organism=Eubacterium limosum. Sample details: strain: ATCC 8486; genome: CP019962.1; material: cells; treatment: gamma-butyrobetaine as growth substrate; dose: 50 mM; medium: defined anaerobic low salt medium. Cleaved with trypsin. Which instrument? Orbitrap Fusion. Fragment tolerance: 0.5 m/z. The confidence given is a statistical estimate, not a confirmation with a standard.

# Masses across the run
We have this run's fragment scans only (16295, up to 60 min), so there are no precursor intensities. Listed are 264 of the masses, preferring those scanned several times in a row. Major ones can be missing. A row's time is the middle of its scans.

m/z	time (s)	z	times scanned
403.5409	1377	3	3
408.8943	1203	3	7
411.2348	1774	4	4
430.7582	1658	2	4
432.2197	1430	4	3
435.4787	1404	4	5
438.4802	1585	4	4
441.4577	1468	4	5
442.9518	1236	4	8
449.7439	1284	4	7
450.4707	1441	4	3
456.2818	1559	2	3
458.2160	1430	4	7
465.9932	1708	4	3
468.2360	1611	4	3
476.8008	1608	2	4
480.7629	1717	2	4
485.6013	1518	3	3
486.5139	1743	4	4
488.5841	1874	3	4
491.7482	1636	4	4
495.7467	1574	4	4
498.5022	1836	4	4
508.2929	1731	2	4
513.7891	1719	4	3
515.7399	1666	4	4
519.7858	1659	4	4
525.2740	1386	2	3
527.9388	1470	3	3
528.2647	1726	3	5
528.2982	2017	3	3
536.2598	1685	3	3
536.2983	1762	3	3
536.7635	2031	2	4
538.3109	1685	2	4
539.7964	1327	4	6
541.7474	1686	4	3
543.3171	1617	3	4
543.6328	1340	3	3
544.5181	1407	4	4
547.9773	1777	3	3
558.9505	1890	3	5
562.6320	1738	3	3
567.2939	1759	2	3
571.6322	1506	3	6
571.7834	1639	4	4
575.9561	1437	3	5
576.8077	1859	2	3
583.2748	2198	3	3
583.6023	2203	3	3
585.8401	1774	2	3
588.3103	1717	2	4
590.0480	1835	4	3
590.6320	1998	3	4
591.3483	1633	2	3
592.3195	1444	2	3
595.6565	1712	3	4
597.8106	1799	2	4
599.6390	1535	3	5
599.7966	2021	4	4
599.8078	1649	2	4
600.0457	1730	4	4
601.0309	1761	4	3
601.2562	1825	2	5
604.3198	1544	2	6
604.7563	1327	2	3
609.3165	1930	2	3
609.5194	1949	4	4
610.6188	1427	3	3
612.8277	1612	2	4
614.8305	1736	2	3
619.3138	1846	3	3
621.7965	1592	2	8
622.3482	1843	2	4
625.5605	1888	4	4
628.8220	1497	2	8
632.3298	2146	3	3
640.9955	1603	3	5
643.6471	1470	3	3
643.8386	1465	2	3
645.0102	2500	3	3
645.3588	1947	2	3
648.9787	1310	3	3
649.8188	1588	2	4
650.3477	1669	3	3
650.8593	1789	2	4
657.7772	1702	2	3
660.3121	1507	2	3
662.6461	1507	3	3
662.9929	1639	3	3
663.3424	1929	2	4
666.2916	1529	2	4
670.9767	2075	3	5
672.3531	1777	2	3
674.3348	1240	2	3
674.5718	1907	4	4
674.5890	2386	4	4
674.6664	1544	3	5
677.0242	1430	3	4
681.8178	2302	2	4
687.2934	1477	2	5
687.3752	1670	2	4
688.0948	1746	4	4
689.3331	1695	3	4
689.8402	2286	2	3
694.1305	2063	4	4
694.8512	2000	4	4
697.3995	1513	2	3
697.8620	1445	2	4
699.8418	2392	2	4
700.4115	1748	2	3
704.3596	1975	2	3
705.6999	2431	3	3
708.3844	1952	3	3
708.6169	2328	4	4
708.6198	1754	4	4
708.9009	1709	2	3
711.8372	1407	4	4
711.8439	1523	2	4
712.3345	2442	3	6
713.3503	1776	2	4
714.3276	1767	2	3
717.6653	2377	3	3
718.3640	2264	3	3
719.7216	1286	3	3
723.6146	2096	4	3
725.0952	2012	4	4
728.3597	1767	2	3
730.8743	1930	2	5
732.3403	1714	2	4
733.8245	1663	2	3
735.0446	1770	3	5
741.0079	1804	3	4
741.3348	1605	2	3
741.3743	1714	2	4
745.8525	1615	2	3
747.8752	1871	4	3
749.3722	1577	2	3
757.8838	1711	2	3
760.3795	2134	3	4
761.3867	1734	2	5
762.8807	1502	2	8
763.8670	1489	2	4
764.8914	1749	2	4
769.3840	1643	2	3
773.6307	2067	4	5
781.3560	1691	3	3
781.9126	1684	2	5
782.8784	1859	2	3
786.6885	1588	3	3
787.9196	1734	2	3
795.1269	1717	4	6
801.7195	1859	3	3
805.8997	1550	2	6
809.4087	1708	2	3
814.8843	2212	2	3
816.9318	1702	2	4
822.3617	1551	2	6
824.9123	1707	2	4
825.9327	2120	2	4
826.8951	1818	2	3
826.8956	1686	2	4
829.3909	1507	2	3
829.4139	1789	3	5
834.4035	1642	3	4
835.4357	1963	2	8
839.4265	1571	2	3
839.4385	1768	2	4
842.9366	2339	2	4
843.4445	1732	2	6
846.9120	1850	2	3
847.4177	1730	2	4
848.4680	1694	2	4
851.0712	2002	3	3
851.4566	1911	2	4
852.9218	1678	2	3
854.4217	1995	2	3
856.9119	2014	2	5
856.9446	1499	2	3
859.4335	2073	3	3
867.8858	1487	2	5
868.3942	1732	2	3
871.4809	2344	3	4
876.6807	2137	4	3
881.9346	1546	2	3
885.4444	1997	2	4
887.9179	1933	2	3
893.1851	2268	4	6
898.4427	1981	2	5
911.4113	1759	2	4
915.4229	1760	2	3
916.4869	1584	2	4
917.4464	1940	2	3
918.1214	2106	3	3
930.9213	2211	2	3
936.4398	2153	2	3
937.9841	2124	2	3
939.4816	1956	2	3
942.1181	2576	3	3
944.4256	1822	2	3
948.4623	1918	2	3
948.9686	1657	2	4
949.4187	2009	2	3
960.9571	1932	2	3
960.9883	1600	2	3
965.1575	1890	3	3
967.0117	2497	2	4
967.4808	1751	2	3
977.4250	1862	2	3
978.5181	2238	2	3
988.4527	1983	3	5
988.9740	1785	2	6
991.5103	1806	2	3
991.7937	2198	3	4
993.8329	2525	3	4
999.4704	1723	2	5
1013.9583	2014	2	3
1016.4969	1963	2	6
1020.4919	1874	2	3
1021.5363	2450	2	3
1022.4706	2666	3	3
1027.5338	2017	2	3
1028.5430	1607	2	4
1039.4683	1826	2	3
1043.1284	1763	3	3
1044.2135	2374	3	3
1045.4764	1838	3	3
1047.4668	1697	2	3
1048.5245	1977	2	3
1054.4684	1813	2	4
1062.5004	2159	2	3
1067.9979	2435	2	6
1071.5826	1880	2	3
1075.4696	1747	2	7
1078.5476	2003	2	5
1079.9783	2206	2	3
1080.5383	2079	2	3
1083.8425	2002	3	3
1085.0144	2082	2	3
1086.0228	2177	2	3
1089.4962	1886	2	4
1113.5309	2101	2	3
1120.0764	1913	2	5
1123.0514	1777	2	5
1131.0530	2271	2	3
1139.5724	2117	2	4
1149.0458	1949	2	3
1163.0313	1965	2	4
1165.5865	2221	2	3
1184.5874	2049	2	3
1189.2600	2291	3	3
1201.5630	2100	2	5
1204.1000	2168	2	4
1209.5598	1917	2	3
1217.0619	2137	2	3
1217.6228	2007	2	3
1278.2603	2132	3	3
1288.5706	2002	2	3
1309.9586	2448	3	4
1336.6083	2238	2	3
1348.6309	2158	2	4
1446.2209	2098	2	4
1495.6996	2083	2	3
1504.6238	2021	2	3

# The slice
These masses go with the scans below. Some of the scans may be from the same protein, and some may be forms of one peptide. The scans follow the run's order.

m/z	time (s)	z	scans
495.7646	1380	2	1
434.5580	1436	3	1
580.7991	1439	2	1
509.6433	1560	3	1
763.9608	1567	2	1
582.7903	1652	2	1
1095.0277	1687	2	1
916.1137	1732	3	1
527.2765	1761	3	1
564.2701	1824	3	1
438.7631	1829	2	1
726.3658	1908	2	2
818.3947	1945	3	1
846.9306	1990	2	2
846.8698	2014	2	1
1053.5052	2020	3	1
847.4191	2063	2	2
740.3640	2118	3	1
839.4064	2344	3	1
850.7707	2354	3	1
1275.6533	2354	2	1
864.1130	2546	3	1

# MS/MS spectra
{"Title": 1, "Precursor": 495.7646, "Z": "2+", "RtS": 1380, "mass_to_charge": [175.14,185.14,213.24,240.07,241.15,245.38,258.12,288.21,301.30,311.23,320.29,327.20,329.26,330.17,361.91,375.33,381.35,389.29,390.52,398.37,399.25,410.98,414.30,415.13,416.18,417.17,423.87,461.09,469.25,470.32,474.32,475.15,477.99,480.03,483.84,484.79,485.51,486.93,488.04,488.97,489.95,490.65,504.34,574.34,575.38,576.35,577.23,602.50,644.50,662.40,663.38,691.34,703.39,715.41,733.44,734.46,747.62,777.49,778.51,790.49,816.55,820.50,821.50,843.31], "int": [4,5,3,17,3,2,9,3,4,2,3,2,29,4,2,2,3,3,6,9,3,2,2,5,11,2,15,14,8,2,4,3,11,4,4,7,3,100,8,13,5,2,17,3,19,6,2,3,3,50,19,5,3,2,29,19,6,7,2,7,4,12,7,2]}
Peak assignments:
175.14,y1
240.07,b3-H2O
258.12,b3
288.21,y2
301.30,a4
311.23,b4-H2O
329.26,b4
389.29,y3
398.37,b5-H2O
399.25,b5-H2O isotope
416.18,b5
417.17,b5 isotope
423.87,y8++
469.25,b6-H2O
470.32,b6-H2O isotope
486.93,parent-H2O++
504.34,y4
574.34,a7
575.38,y5
576.35,y5 isotope
662.40,y6
663.38,y6 isotope
703.39,b8
715.41,y7-H2O
733.44,y7
816.55,b9
Candidate peptides:
- GSIASADTLR - secure

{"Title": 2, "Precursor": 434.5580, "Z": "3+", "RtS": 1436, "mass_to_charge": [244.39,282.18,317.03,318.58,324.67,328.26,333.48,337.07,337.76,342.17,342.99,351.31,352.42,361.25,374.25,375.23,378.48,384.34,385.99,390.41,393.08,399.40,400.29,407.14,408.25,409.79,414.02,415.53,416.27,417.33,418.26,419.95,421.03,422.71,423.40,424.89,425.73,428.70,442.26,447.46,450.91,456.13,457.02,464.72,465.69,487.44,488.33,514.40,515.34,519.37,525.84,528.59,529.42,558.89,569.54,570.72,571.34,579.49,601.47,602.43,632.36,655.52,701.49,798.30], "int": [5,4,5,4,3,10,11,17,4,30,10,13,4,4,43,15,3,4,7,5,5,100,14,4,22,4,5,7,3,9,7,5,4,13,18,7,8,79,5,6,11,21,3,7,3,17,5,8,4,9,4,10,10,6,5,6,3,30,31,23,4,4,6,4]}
Peak assignments:
342.17,b7-H2O++
351.31,b7++
374.25,y4
375.23,y4 isotope
399.40,b8-H2O++
408.25,b8++
428.70,parent-H2O+++
487.44,y5
488.33,y5 isotope
579.49,y11++
601.47,y6
701.49,b7
Candidate peptides:
- GSGHQSFNLGAVK - secure

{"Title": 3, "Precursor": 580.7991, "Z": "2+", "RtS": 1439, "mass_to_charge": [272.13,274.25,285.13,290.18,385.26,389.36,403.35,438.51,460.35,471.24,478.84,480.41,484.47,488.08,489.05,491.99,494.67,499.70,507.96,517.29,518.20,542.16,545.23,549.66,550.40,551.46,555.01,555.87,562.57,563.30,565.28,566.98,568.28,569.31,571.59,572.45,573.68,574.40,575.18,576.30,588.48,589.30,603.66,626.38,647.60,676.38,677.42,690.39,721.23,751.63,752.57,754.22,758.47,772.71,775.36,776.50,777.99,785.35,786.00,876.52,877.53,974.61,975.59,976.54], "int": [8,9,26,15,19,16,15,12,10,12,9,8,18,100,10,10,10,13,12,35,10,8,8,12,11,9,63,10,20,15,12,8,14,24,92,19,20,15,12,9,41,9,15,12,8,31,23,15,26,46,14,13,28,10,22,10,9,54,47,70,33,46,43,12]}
Peak assignments:
274.25,b3
290.18,y2
385.26,b4-H2O
389.36,y3
403.35,b4
460.35,b5
488.08,y9++
517.29,y4
518.20,y4 isotope
571.59,parent-H2O++
588.48,y5
589.30,y5 isotope
626.38,b7-H2O
758.47,y7
974.61,y9
Candidate peptides:
- SVSEGLAQVDR - secure

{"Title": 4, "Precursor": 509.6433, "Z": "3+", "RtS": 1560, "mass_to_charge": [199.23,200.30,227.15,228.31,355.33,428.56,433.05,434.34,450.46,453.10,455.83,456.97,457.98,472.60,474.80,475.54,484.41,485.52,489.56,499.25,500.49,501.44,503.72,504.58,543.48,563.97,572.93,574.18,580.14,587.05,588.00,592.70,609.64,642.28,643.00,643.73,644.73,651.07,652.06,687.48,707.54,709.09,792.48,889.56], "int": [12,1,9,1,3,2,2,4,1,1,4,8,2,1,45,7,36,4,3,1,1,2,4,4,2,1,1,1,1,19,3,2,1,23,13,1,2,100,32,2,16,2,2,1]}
Peak assignments:
199.23,a2
227.15,b2
434.34,y12+++
503.72,parent-H2O+++
543.48,y10++
587.05,y11++
642.28,y12-H2O++ or y12-NH3++
651.07,y12++
687.48,y6
707.54,y13++
Candidate peptides:
- ILQSADVIITPTKK - secure

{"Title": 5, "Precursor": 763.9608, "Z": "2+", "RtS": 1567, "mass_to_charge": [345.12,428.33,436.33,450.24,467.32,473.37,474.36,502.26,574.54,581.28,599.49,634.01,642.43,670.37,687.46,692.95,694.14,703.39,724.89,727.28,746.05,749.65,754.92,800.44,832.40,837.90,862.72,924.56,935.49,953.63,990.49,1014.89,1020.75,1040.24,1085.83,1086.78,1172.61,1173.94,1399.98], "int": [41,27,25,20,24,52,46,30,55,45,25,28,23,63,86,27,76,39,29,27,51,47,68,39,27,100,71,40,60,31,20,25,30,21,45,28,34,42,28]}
Peak assignments:
450.24,y8++
473.37,y4
574.54,y5
687.46,y6
727.28,b7
754.92,parent-H2O++
800.44,y7
953.63,b9
1014.89,y9
1085.83,y10
1086.78,y10 isotope
1172.61,y11
Candidate peptides:
- ILQSADVIITPTKK - secure

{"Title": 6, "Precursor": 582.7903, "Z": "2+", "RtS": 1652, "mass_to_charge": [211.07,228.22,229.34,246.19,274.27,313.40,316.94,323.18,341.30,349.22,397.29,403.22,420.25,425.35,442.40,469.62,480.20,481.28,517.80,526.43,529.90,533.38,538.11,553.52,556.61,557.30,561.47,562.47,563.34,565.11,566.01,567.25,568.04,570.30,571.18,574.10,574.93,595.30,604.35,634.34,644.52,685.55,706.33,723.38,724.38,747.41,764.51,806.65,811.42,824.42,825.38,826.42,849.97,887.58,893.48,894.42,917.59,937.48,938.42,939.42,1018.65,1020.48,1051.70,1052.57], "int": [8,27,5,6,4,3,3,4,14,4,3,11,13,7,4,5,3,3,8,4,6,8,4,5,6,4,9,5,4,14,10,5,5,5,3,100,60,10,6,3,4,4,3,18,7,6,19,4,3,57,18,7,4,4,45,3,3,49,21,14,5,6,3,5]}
Peak assignments:
211.07,b2-NH3
228.22,b2
323.18,b3-H2O
341.30,b3
349.22,y3
425.35,b4-NH3
442.40,b4
480.20,y4
570.30,b5
574.10,parent-H2O++
595.30,y5
685.55,b6
706.33,y6-NH3
723.38,y6
724.38,y6 isotope
824.42,y7
825.38,y7 isotope
887.58,b8
937.48,y8
938.42,y8 isotope
1018.65,b9
Candidate peptides:
- INLTQDMAMK - secure

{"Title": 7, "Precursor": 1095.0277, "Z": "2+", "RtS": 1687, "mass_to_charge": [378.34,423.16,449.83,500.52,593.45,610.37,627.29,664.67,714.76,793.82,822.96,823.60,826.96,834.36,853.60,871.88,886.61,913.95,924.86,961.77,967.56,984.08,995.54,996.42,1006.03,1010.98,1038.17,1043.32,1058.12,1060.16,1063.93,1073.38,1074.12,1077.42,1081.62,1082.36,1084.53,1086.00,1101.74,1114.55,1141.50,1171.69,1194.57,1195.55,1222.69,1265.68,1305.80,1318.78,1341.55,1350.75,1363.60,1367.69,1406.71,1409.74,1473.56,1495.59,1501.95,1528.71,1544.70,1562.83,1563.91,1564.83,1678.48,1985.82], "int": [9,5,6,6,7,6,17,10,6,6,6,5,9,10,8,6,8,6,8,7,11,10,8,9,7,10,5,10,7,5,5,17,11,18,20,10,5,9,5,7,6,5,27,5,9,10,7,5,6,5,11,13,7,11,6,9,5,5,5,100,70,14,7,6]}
Peak assignments:
378.34,y4
500.52,a5
610.37,b6-NH3
627.29,b6
823.60,b8
834.36,y9-H2O
967.56,y10 or a10
995.54,b10
1081.62,y11
1086.00,parent-H2O++
1194.57,y12
1195.55,y12 isotope
1222.69,b12
1265.68,y13
1406.71,b14-H2O
1544.70,y16-H2O
1562.83,y16
1563.91,y16 isotope
1985.82,b20
Candidate peptides:
- AVENNVPVTAINN(deam)SWGGSSSGK - uncertain

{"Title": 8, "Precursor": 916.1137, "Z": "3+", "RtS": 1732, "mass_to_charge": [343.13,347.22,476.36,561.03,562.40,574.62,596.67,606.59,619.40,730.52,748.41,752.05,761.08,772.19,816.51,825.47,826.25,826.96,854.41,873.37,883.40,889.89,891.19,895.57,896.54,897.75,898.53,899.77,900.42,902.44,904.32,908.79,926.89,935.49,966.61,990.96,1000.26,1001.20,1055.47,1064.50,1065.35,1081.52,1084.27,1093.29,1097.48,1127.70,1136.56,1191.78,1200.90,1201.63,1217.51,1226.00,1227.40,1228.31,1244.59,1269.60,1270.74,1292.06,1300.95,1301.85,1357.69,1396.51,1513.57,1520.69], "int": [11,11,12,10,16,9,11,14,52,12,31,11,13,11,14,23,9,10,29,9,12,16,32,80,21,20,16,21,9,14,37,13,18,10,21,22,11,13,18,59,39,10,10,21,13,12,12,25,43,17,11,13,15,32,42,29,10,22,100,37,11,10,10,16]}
Peak assignments:
347.22,y3
562.40,y5
619.40,y6
730.52,b14-H2O++ or y7-H2O
748.41,y7
816.51,b16-H2O++
825.47,b16++ or a8
891.19,b17++
895.57,y8
896.54,y8 isotope
926.89,b18++
966.61,y9
990.96,b19-H2O++
1000.26,b19++
1055.47,b10 or b20-H2O++
1064.50,b20++
1084.27,b21-H2O++
1093.29,b21++
1097.48,y10 or y21++
1127.70,b22-H2O++
1136.56,b22++
1191.78,b23-H2O++
1200.90,b23++
1269.60,y12
1270.74,y12 isotope
1300.95,b25++
Candidate peptides:
- ITLKPNEGTTTAYSGDMAFEGSQSLK - secure

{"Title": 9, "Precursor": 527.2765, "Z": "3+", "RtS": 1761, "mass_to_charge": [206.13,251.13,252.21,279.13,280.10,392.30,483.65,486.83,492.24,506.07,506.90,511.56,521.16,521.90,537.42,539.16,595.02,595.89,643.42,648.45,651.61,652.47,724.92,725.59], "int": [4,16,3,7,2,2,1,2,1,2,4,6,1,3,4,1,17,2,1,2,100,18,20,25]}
Peak assignments:
251.13,a2
279.13,b2
486.83,y8++
537.42,y9++
595.02,y10++
651.61,y11++
724.92,y12++
Candidate peptides:
- MFLDTANIEEIRK - probable

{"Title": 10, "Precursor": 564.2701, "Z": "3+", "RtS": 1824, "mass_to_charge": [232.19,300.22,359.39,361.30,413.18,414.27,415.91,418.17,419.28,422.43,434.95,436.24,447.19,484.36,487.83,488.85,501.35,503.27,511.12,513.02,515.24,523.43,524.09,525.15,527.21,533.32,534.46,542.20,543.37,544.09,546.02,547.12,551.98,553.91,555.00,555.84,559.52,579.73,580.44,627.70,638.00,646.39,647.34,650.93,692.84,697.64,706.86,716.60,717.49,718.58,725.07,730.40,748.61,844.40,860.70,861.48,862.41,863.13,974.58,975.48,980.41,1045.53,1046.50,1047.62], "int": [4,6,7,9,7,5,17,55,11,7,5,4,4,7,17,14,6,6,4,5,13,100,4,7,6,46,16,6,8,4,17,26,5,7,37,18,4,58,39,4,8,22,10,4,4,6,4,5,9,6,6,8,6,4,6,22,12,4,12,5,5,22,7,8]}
Peak assignments:
232.19,y2
359.39,y7++
361.30,y3
415.91,y8++
418.17,y4
419.28,y4 isotope
487.83,b8++
515.24,y5-H2O
533.32,y5
534.46,y5 isotope
579.73,b10++
646.39,y6
717.49,y7
725.07,y13++
861.48,b7
862.41,b7 isotope
974.58,b8
975.48,b8 isotope
1045.53,b9
1046.50,b9 isotope
Candidate peptides:
- LEDC(cam)ETILALDGEGR - secure

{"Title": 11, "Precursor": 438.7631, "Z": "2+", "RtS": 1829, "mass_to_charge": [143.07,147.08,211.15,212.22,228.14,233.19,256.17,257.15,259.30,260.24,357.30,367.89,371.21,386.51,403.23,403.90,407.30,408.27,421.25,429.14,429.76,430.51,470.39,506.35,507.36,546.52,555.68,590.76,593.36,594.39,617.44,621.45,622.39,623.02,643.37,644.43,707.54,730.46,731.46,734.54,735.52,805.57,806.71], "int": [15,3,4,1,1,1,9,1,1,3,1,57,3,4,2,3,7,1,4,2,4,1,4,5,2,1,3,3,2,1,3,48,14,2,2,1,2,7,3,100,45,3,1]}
Peak assignments:
143.07,b2
147.08,y1
256.17,b3
260.24,y2
367.89,y6++
371.21,b4
403.23,y7++
407.30,y3
408.27,y3 isotope
429.76,parent-H2O++
470.39,b5
506.35,y4
507.36,y4 isotope
617.44,b6
621.45,y5
622.39,y5 isotope
730.46,b7
731.46,b7 isotope
734.54,y6
735.52,y6 isotope
805.57,y7
806.71,y7 isotope
Candidate peptides:
- AAIDVFLK - secure

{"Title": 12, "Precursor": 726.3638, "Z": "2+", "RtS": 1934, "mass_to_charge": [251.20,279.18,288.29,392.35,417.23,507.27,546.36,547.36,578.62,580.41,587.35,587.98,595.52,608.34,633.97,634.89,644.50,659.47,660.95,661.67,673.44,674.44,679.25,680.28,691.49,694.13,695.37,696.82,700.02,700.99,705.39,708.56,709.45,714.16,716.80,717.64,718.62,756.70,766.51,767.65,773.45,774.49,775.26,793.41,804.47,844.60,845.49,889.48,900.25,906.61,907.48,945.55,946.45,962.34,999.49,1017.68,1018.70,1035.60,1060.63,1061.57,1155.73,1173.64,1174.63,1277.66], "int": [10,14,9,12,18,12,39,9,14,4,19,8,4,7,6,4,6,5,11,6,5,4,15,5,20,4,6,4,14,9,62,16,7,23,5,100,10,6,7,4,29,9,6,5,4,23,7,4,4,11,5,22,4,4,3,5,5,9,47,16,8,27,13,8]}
Compared with scan 9, this peptide measures about 128.09 Da lighter. The peaks in common include scan 9's b2. Shifted by that mass, divided by the ion's charge: that scan's y11++ to 587.35 (y10++ here), y12++ to 660.95 (y11++ here).
Peak assignments:
251.20,a2
279.18,b2
288.29,y2
392.35,b3
417.23,y3
507.27,b4
546.36,y4
547.36,y4 isotope
580.41,a5
587.35,y10++
608.34,b5
659.47,y5
660.95,y11++
679.25,b6
680.28,b6 isotope
717.64,parent-H2O++
773.45,y6
774.49,y6 isotope
793.41,b7
844.60,y7
845.49,y7 isotope
889.48,b8-NH3
906.61,b8
907.48,b8 isotope
945.55,y8
946.45,y8 isotope
1035.60,b9
1060.63,y9
1061.57,y9 isotope
1155.73,y10-H2O
1173.64,y10
1174.63,y10 isotope
1277.66,b11
Candidate peptides:
- MFLDTANIEEIR - secure

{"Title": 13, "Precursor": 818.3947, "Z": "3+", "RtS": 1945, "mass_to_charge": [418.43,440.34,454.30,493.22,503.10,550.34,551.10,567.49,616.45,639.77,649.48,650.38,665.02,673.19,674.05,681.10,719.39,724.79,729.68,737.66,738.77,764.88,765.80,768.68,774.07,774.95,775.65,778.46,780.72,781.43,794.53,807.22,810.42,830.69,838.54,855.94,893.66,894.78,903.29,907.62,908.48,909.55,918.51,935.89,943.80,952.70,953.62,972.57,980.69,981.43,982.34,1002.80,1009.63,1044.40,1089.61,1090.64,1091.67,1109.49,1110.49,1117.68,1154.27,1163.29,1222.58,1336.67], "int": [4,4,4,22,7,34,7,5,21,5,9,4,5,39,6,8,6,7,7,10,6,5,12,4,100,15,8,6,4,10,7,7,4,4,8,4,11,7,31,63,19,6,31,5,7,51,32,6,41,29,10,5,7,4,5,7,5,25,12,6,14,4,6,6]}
Peak assignments:
493.22,y4
550.34,y5
616.45,b11++
649.48,y6
650.38,y6 isotope
673.19,b12++
737.66,b13++
774.07,y14++
778.46,y7
794.53,b7
830.69,y15++
838.54,b15++
893.66,y8
894.78,y8 isotope
903.29,b16++
907.62,b8
908.48,b8 isotope
952.70,b17++
980.69,y9
981.43,b18++
1009.63,b19++
1109.49,y10
1110.49,y10 isotope
1117.68,b10
1154.27,b21++
1222.58,y11
1336.67,y12
Candidate peptides:
- MSLHDPIIPLNIESDEVGGC(cam)EK - secure

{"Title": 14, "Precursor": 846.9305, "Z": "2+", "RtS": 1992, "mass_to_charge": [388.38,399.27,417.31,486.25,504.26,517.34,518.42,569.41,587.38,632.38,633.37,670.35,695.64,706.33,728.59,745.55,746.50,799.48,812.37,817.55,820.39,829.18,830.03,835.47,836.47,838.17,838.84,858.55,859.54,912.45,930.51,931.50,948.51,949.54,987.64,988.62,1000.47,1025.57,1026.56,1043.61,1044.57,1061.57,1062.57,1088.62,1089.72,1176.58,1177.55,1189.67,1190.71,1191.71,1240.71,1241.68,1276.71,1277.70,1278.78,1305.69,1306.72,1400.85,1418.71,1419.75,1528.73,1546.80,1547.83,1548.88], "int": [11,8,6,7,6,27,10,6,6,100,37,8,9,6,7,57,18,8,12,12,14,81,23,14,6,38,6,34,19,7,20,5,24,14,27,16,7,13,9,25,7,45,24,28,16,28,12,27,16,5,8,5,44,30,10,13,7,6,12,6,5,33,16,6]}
Peak assignments:
388.38,y3
399.27,b4-H2O
417.31,b4
486.25,b5-H2O
504.26,b5
517.34,y4
518.42,y4 isotope
587.38,b6-H2O
632.38,y5
633.37,y5 isotope
695.64,y12++
706.33,b7
745.55,y6
746.50,y6 isotope
835.47,b8
836.47,b8 isotope
838.17,parent-H2O++
858.55,y7
859.54,y7 isotope
930.51,b9-H2O
948.51,b9
949.54,b9 isotope
987.64,y8
988.62,y8 isotope
1043.61,b10-H2O
1061.57,b10
1062.57,b10 isotope
1088.62,y9
1089.72,y9 isotope
1176.58,b11
1177.55,b11 isotope
1189.67,y10
1190.71,y10 isotope
1276.71,y11
1277.70,y11 isotope
1305.69,b12
1306.72,b12 isotope
1400.85,b13-H2O
1418.71,b13
1419.75,b13 isotope
1528.73,b14-H2O
1546.80,b14
1547.83,b14 isotope
Candidate peptides:
- SDTLSTTELIDELQK - secure

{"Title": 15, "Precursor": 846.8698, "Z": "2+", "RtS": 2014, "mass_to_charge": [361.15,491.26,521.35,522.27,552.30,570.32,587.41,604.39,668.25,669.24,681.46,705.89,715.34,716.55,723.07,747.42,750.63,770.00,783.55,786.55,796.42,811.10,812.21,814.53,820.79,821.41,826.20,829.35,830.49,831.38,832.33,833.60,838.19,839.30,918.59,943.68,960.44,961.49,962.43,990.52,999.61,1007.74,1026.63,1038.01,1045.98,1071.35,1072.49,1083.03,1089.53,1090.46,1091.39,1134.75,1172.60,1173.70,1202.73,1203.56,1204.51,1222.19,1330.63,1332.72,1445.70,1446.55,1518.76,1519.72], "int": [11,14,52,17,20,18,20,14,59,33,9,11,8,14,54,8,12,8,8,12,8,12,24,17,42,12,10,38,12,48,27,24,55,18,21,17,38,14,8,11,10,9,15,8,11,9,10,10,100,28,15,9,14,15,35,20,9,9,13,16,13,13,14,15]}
Peak assignments:
361.15,y3
491.26,b4
521.35,y4
522.27,y4 isotope
587.41,b5-NH3
604.39,b5
668.25,y5
669.24,y5 isotope
715.34,b6-H2O
723.07,y11++
796.42,y12++
831.38,y6
832.33,y6 isotope
838.19,parent-H2O++
960.44,y7
961.49,y7 isotope
1072.49,y8-NH3
1089.53,y8
1090.46,y8 isotope
1172.60,b9
1202.73,y9
1203.56,y9 isotope
1330.63,y10
1332.72,b10
1518.76,b12
1519.72,b12 isotope
Candidate peptides:
- TFNQLEEYFC(cam)GER - secure

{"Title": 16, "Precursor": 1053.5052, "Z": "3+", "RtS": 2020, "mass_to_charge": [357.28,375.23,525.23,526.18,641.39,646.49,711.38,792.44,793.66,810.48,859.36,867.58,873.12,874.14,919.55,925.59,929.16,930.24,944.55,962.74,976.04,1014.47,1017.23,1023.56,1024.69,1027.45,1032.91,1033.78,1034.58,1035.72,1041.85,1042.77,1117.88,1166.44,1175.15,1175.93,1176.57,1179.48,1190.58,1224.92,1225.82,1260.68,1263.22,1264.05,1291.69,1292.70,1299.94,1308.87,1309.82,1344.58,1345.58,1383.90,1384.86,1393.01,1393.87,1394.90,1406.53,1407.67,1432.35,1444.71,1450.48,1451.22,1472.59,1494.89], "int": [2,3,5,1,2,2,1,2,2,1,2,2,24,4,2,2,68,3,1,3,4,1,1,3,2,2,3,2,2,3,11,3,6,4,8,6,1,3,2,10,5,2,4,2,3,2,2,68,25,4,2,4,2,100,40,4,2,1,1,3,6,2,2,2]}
Peak assignments:
525.23,b6-H2O
526.18,b6-H2O isotope
641.39,y5
792.44,b9-H2O
873.12,y25+++
929.16,y27+++
962.74,y28+++
1023.56,y19++
1117.88,y21++
1175.15,y22++
1224.92,y23++
1291.69,y11
1292.70,y11 isotope
1308.87,y25++
1393.01,y27++ or b28++
1450.48,b29++
Candidate peptides:
- TDGTPAPAVDTSGTVVAVLDTGVDYDHEDLK - secure

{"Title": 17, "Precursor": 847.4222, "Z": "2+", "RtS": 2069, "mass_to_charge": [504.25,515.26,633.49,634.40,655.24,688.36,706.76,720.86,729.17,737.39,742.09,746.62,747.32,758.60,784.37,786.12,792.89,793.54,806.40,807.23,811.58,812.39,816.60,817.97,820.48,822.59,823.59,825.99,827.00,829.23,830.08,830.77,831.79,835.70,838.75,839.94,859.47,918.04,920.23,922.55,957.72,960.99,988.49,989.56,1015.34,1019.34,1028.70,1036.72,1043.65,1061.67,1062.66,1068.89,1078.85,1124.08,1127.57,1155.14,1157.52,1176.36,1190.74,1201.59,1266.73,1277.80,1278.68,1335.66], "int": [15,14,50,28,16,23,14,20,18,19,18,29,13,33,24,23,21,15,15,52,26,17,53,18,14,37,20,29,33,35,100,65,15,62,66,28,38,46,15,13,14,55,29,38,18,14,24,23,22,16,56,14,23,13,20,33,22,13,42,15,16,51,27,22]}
Against scan 14, this peptide measures about 0.98 Da heavier. The peaks in common include that scan's b5, b8 and b10.
Peak assignments:
504.25,b5
633.49,y5
688.36,b7-H2O
746.62,y6
835.70,b8
838.75,parent-H2O++
859.47,y7
988.49,y8
1043.65,b10-H2O
1061.67,b10
1190.74,y10
1277.80,y11
1278.68,y11 isotope
Candidate peptides:
- SDTLSTTELIDELQ(deam)K - probable

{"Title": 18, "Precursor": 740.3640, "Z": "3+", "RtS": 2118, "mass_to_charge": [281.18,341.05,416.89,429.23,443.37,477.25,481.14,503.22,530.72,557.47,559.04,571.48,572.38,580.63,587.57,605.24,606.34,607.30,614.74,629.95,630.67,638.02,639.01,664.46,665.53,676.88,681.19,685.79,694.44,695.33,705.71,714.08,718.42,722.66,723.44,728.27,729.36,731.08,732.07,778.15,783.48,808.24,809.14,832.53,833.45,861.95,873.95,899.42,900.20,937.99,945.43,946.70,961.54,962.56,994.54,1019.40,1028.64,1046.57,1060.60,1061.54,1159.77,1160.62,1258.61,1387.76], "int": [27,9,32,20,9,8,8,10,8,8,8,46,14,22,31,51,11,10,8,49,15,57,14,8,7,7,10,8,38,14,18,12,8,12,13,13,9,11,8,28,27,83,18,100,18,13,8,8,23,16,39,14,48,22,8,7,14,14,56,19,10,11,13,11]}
Peak assignments:
416.89,y7++
477.25,b4
530.72,y9++
571.48,b10-H2O++
580.63,b10++
587.57,y10++
605.24,b5
606.34,b5 isotope
629.95,b11++
638.02,y11++
694.44,b12++
718.42,y6-NH3
731.08,y12++
808.24,y14++
832.53,y7
833.45,y7 isotope
937.99,b16++
945.43,b8
961.54,y8
962.56,y8 isotope
1046.57,b9
1060.60,y9
1061.54,y9 isotope
1258.61,b11
1387.76,b12
Candidate peptides:
- FAEEQPGWTIVEPNFEGIR - probable

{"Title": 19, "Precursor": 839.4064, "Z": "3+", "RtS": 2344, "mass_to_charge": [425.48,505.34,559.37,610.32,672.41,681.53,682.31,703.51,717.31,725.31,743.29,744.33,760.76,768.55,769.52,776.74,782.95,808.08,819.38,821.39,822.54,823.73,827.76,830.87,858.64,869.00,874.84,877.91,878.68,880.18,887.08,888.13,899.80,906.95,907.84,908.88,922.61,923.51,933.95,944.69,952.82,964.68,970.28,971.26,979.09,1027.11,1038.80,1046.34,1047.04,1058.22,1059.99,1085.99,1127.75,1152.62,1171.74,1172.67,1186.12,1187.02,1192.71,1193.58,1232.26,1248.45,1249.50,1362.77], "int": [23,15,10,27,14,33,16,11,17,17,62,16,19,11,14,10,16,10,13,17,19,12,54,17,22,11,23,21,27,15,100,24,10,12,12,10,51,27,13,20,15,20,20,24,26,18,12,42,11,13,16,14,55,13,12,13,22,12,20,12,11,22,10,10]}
Peak assignments:
559.37,b6
610.32,y5
672.41,b7
681.53,b14++ or y6
725.31,b8-H2O
743.29,b8
744.33,b8 isotope
768.55,y7
830.87,b17++
858.64,y16++
887.08,y17++
922.61,y18++
944.69,b20-H2O++
970.28,y9 or y19-H2O++
979.09,y19++
1046.34,b22++
1127.75,b23++
Candidate peptides:
- SAESALLAGAETLM(ox)ALDSSANAYSR selected as M+1 - probable

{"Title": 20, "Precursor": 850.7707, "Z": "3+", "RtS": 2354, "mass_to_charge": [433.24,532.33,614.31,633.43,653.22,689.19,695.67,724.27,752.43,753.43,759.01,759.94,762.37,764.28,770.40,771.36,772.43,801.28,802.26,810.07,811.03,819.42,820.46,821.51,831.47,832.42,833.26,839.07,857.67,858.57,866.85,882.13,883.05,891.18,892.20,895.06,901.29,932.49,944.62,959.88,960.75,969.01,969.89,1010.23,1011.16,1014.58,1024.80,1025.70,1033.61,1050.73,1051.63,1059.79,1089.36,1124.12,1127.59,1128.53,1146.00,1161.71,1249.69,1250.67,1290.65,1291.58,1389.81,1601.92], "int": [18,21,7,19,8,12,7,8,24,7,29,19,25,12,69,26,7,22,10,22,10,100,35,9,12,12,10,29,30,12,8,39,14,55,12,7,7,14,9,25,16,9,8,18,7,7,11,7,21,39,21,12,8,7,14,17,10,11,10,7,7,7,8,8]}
Peak assignments:
433.24,y3
532.33,y4
614.31,b5
633.43,y5
695.67,b12++
752.43,b7-H2O
753.43,b7-H2O isotope
762.37,y6
770.40,b7
771.36,b7 isotope
810.07,b14++
819.42,y7
820.46,y7 isotope
857.67,b15-H2O++
882.13,y15-H2O++
891.18,y15++
895.06,b16++
932.49,y8
969.01,y17++
1010.23,b18++
1014.58,b9
1033.61,y9 or y18++
1050.73,b19-H2O++
1059.79,b19++
1124.12,b20++
1127.59,b10
1161.71,y10
1290.65,b11
1389.81,b12
Candidate peptides:
- EILEEGVPFIYVQTIGETVEER - secure

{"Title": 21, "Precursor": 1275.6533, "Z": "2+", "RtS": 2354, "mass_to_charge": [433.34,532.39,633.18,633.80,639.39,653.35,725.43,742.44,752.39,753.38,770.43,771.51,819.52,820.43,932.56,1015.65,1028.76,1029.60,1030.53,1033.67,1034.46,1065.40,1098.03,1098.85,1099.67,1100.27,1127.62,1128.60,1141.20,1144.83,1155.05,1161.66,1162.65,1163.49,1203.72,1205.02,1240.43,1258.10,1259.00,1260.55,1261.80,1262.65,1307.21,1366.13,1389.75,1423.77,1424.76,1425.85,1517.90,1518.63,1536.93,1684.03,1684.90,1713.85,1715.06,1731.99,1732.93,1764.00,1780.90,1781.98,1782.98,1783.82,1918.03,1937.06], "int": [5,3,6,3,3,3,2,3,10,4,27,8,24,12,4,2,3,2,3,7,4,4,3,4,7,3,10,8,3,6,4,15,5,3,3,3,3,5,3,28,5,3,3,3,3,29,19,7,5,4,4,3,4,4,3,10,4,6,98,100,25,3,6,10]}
Same neutral mass as scan 20, at another charge and at about the same time. The peaks in common include scan 20's b7, b10, b12, y3, y4, y7, y8 and y10.
Peak assignments:
433.34,y3
532.39,y4
653.35,b6-H2O
742.44,a7
752.39,b7-H2O
770.43,b7
771.51,b7 isotope
819.52,y7
820.43,y7 isotope
932.56,y8
1015.65,y9-H2O
1098.03,y19++
1099.67,a10
1127.62,b10
1128.60,b10 isotope
1161.66,y10
1162.65,y10 isotope
1260.55,y11
1389.75,b12
1423.77,y12
1424.76,y12 isotope
1517.90,b13
1536.93,y13
1684.03,y14
1731.99,b15
1732.93,b15 isotope
1764.00,y15-NH3
1780.90,y15
1781.98,y15 isotope
1918.03,b17
1937.06,y17
Candidate peptides:
- EILEEGVPFIYVQTIGETVEER - secure

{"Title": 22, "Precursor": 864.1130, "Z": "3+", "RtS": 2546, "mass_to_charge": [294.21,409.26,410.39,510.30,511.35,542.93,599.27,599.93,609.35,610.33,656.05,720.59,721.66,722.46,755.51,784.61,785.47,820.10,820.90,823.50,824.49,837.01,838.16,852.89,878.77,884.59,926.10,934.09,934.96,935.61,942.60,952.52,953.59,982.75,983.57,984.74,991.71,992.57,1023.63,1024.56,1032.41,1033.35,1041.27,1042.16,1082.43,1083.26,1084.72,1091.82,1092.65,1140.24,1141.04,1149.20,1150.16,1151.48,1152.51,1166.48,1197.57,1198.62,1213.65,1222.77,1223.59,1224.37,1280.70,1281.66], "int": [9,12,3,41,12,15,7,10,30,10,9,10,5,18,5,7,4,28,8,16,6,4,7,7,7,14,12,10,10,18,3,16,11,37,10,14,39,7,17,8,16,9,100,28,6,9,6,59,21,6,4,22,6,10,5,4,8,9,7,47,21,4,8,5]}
Peak assignments:
294.21,y2
409.26,y3
410.39,y3 isotope
510.30,y4
511.35,y4 isotope
542.93,b11++
599.27,b12++
609.35,y5
610.33,y5 isotope
656.05,b13++
720.59,b14++
722.46,y6
784.61,b15++
820.10,b16++
823.50,y7
824.49,y7 isotope
884.59,b17++
926.10,b18-H2O++
942.60,b9
952.52,y8
953.59,y8 isotope
982.75,b19-H2O++
991.71,b19++
1023.63,y9
1024.56,y9 isotope
1041.27,b20++
1091.82,b21++
1140.24,b22-H2O++
1149.20,b22++
1197.57,b12
1213.65,b23-H2O++
1222.77,b23++
1280.70,y11
1281.66,y11 isotope
Candidate peptides:
- DGGLNKEDIAAILEQAETIVTDFK - secure

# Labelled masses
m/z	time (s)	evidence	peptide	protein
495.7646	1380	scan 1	GSIASADTLR	Uncharacterized protein (A0AAC9W447)
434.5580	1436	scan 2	GSGHQSFNLGAVK	Uncharacterized protein (A0AAC9W447)
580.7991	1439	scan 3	SVSEGLAQVDR	Uncharacterized protein (A0AAC9W447)
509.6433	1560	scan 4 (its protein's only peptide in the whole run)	ILQSADVIITPTKK	cobI (rests on one peptide)
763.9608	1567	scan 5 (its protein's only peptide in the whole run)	ILQSADVIITPTKK	cobI (rests on one peptide)
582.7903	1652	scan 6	INLTQDMAMK	Phosphomannomutase/phosphoglucomutase (A0AAC9QRH4)
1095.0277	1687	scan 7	AVENNVPVTAINN(deam)SWGGSSSGK (uncertain)	Uncharacterized protein (A0AAC9W447), if the peptide is right
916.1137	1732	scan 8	ITLKPNEGTTTAYSGDMAFEGSQSLK	Uncharacterized protein (A0AAC9W447)
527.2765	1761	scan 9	MFLDTANIEEIRK	Transaldolase (A0AAC9QSS6)
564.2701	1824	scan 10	LEDC(cam)ETILALDGEGR	Transaldolase (A0AAC9QSS6)
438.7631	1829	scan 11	AAIDVFLK	Phosphomannomutase/phosphoglucomutase (A0AAC9QRH4)
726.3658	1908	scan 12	MFLDTANIEEIR	Transaldolase (A0AAC9QSS6)
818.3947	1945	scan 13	MSLHDPIIPLNIESDEVGGC(cam)EK	Phosphomannomutase/phosphoglucomutase (A0AAC9QRH4)
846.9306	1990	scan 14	SDTLSTTELIDELQK	Uncharacterized protein (A0AAC9W447)
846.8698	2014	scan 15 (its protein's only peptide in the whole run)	TFNQLEEYFC(cam)GER	Methylated-DNA--protein-cysteine methyltransferase (A0ABT5UMJ2) (rests on one peptide)
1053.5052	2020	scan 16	TDGTPAPAVDTSGTVVAVLDTGVDYDHEDLK	Uncharacterized protein (A0AAC9W447)
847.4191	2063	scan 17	SDTLSTTELIDELQ(deam)K	Uncharacterized protein (A0AAC9W447)
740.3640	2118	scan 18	FAEEQPGWTIVEPNFEGIR	Phosphomannomutase/phosphoglucomutase (A0AAC9QRH4)
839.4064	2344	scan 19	SAESALLAGAETLM(ox)ALDSSANAYSR selected as M+1	Uncharacterized protein (A0AAC9W447)
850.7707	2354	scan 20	EILEEGVPFIYVQTIGETVEER	Transaldolase (A0AAC9QSS6)
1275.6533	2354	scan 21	EILEEGVPFIYVQTIGETVEER	Transaldolase (A0AAC9QSS6)
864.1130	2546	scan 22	DGGLNKEDIAAILEQAETIVTDFK	Phosphomannomutase/phosphoglucomutase (A0AAC9QRH4)

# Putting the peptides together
- Scans 1, 2, 3, 8, 14, 16, 17 and 19: 7 peptides of Uncharacterized protein (B2M23_13860, A0AAC9W447). These scans cover residues 57-81, 94-108, 155-185, 265-274, 410-435, 610-620 and 693-705 of its 1073 residues. Scan 7 may belong here too.
- Scans 6, 11, 13, 18 and 22: 5 peptides of Phosphomannomutase/phosphoglucomutase (B2M23_00885, A0AAC9QRH4). These scans cover residues 28-37, 131-154, 423-441, 457-478 and 481-488 of its 494 residues.
- Scans 9, 10, 12, 20 and 21: 4 peptides of Transaldolase (B2M23_05685, A0AAC9QSS6). These scans cover residues 1-13 and 43-79 of its 218 residues.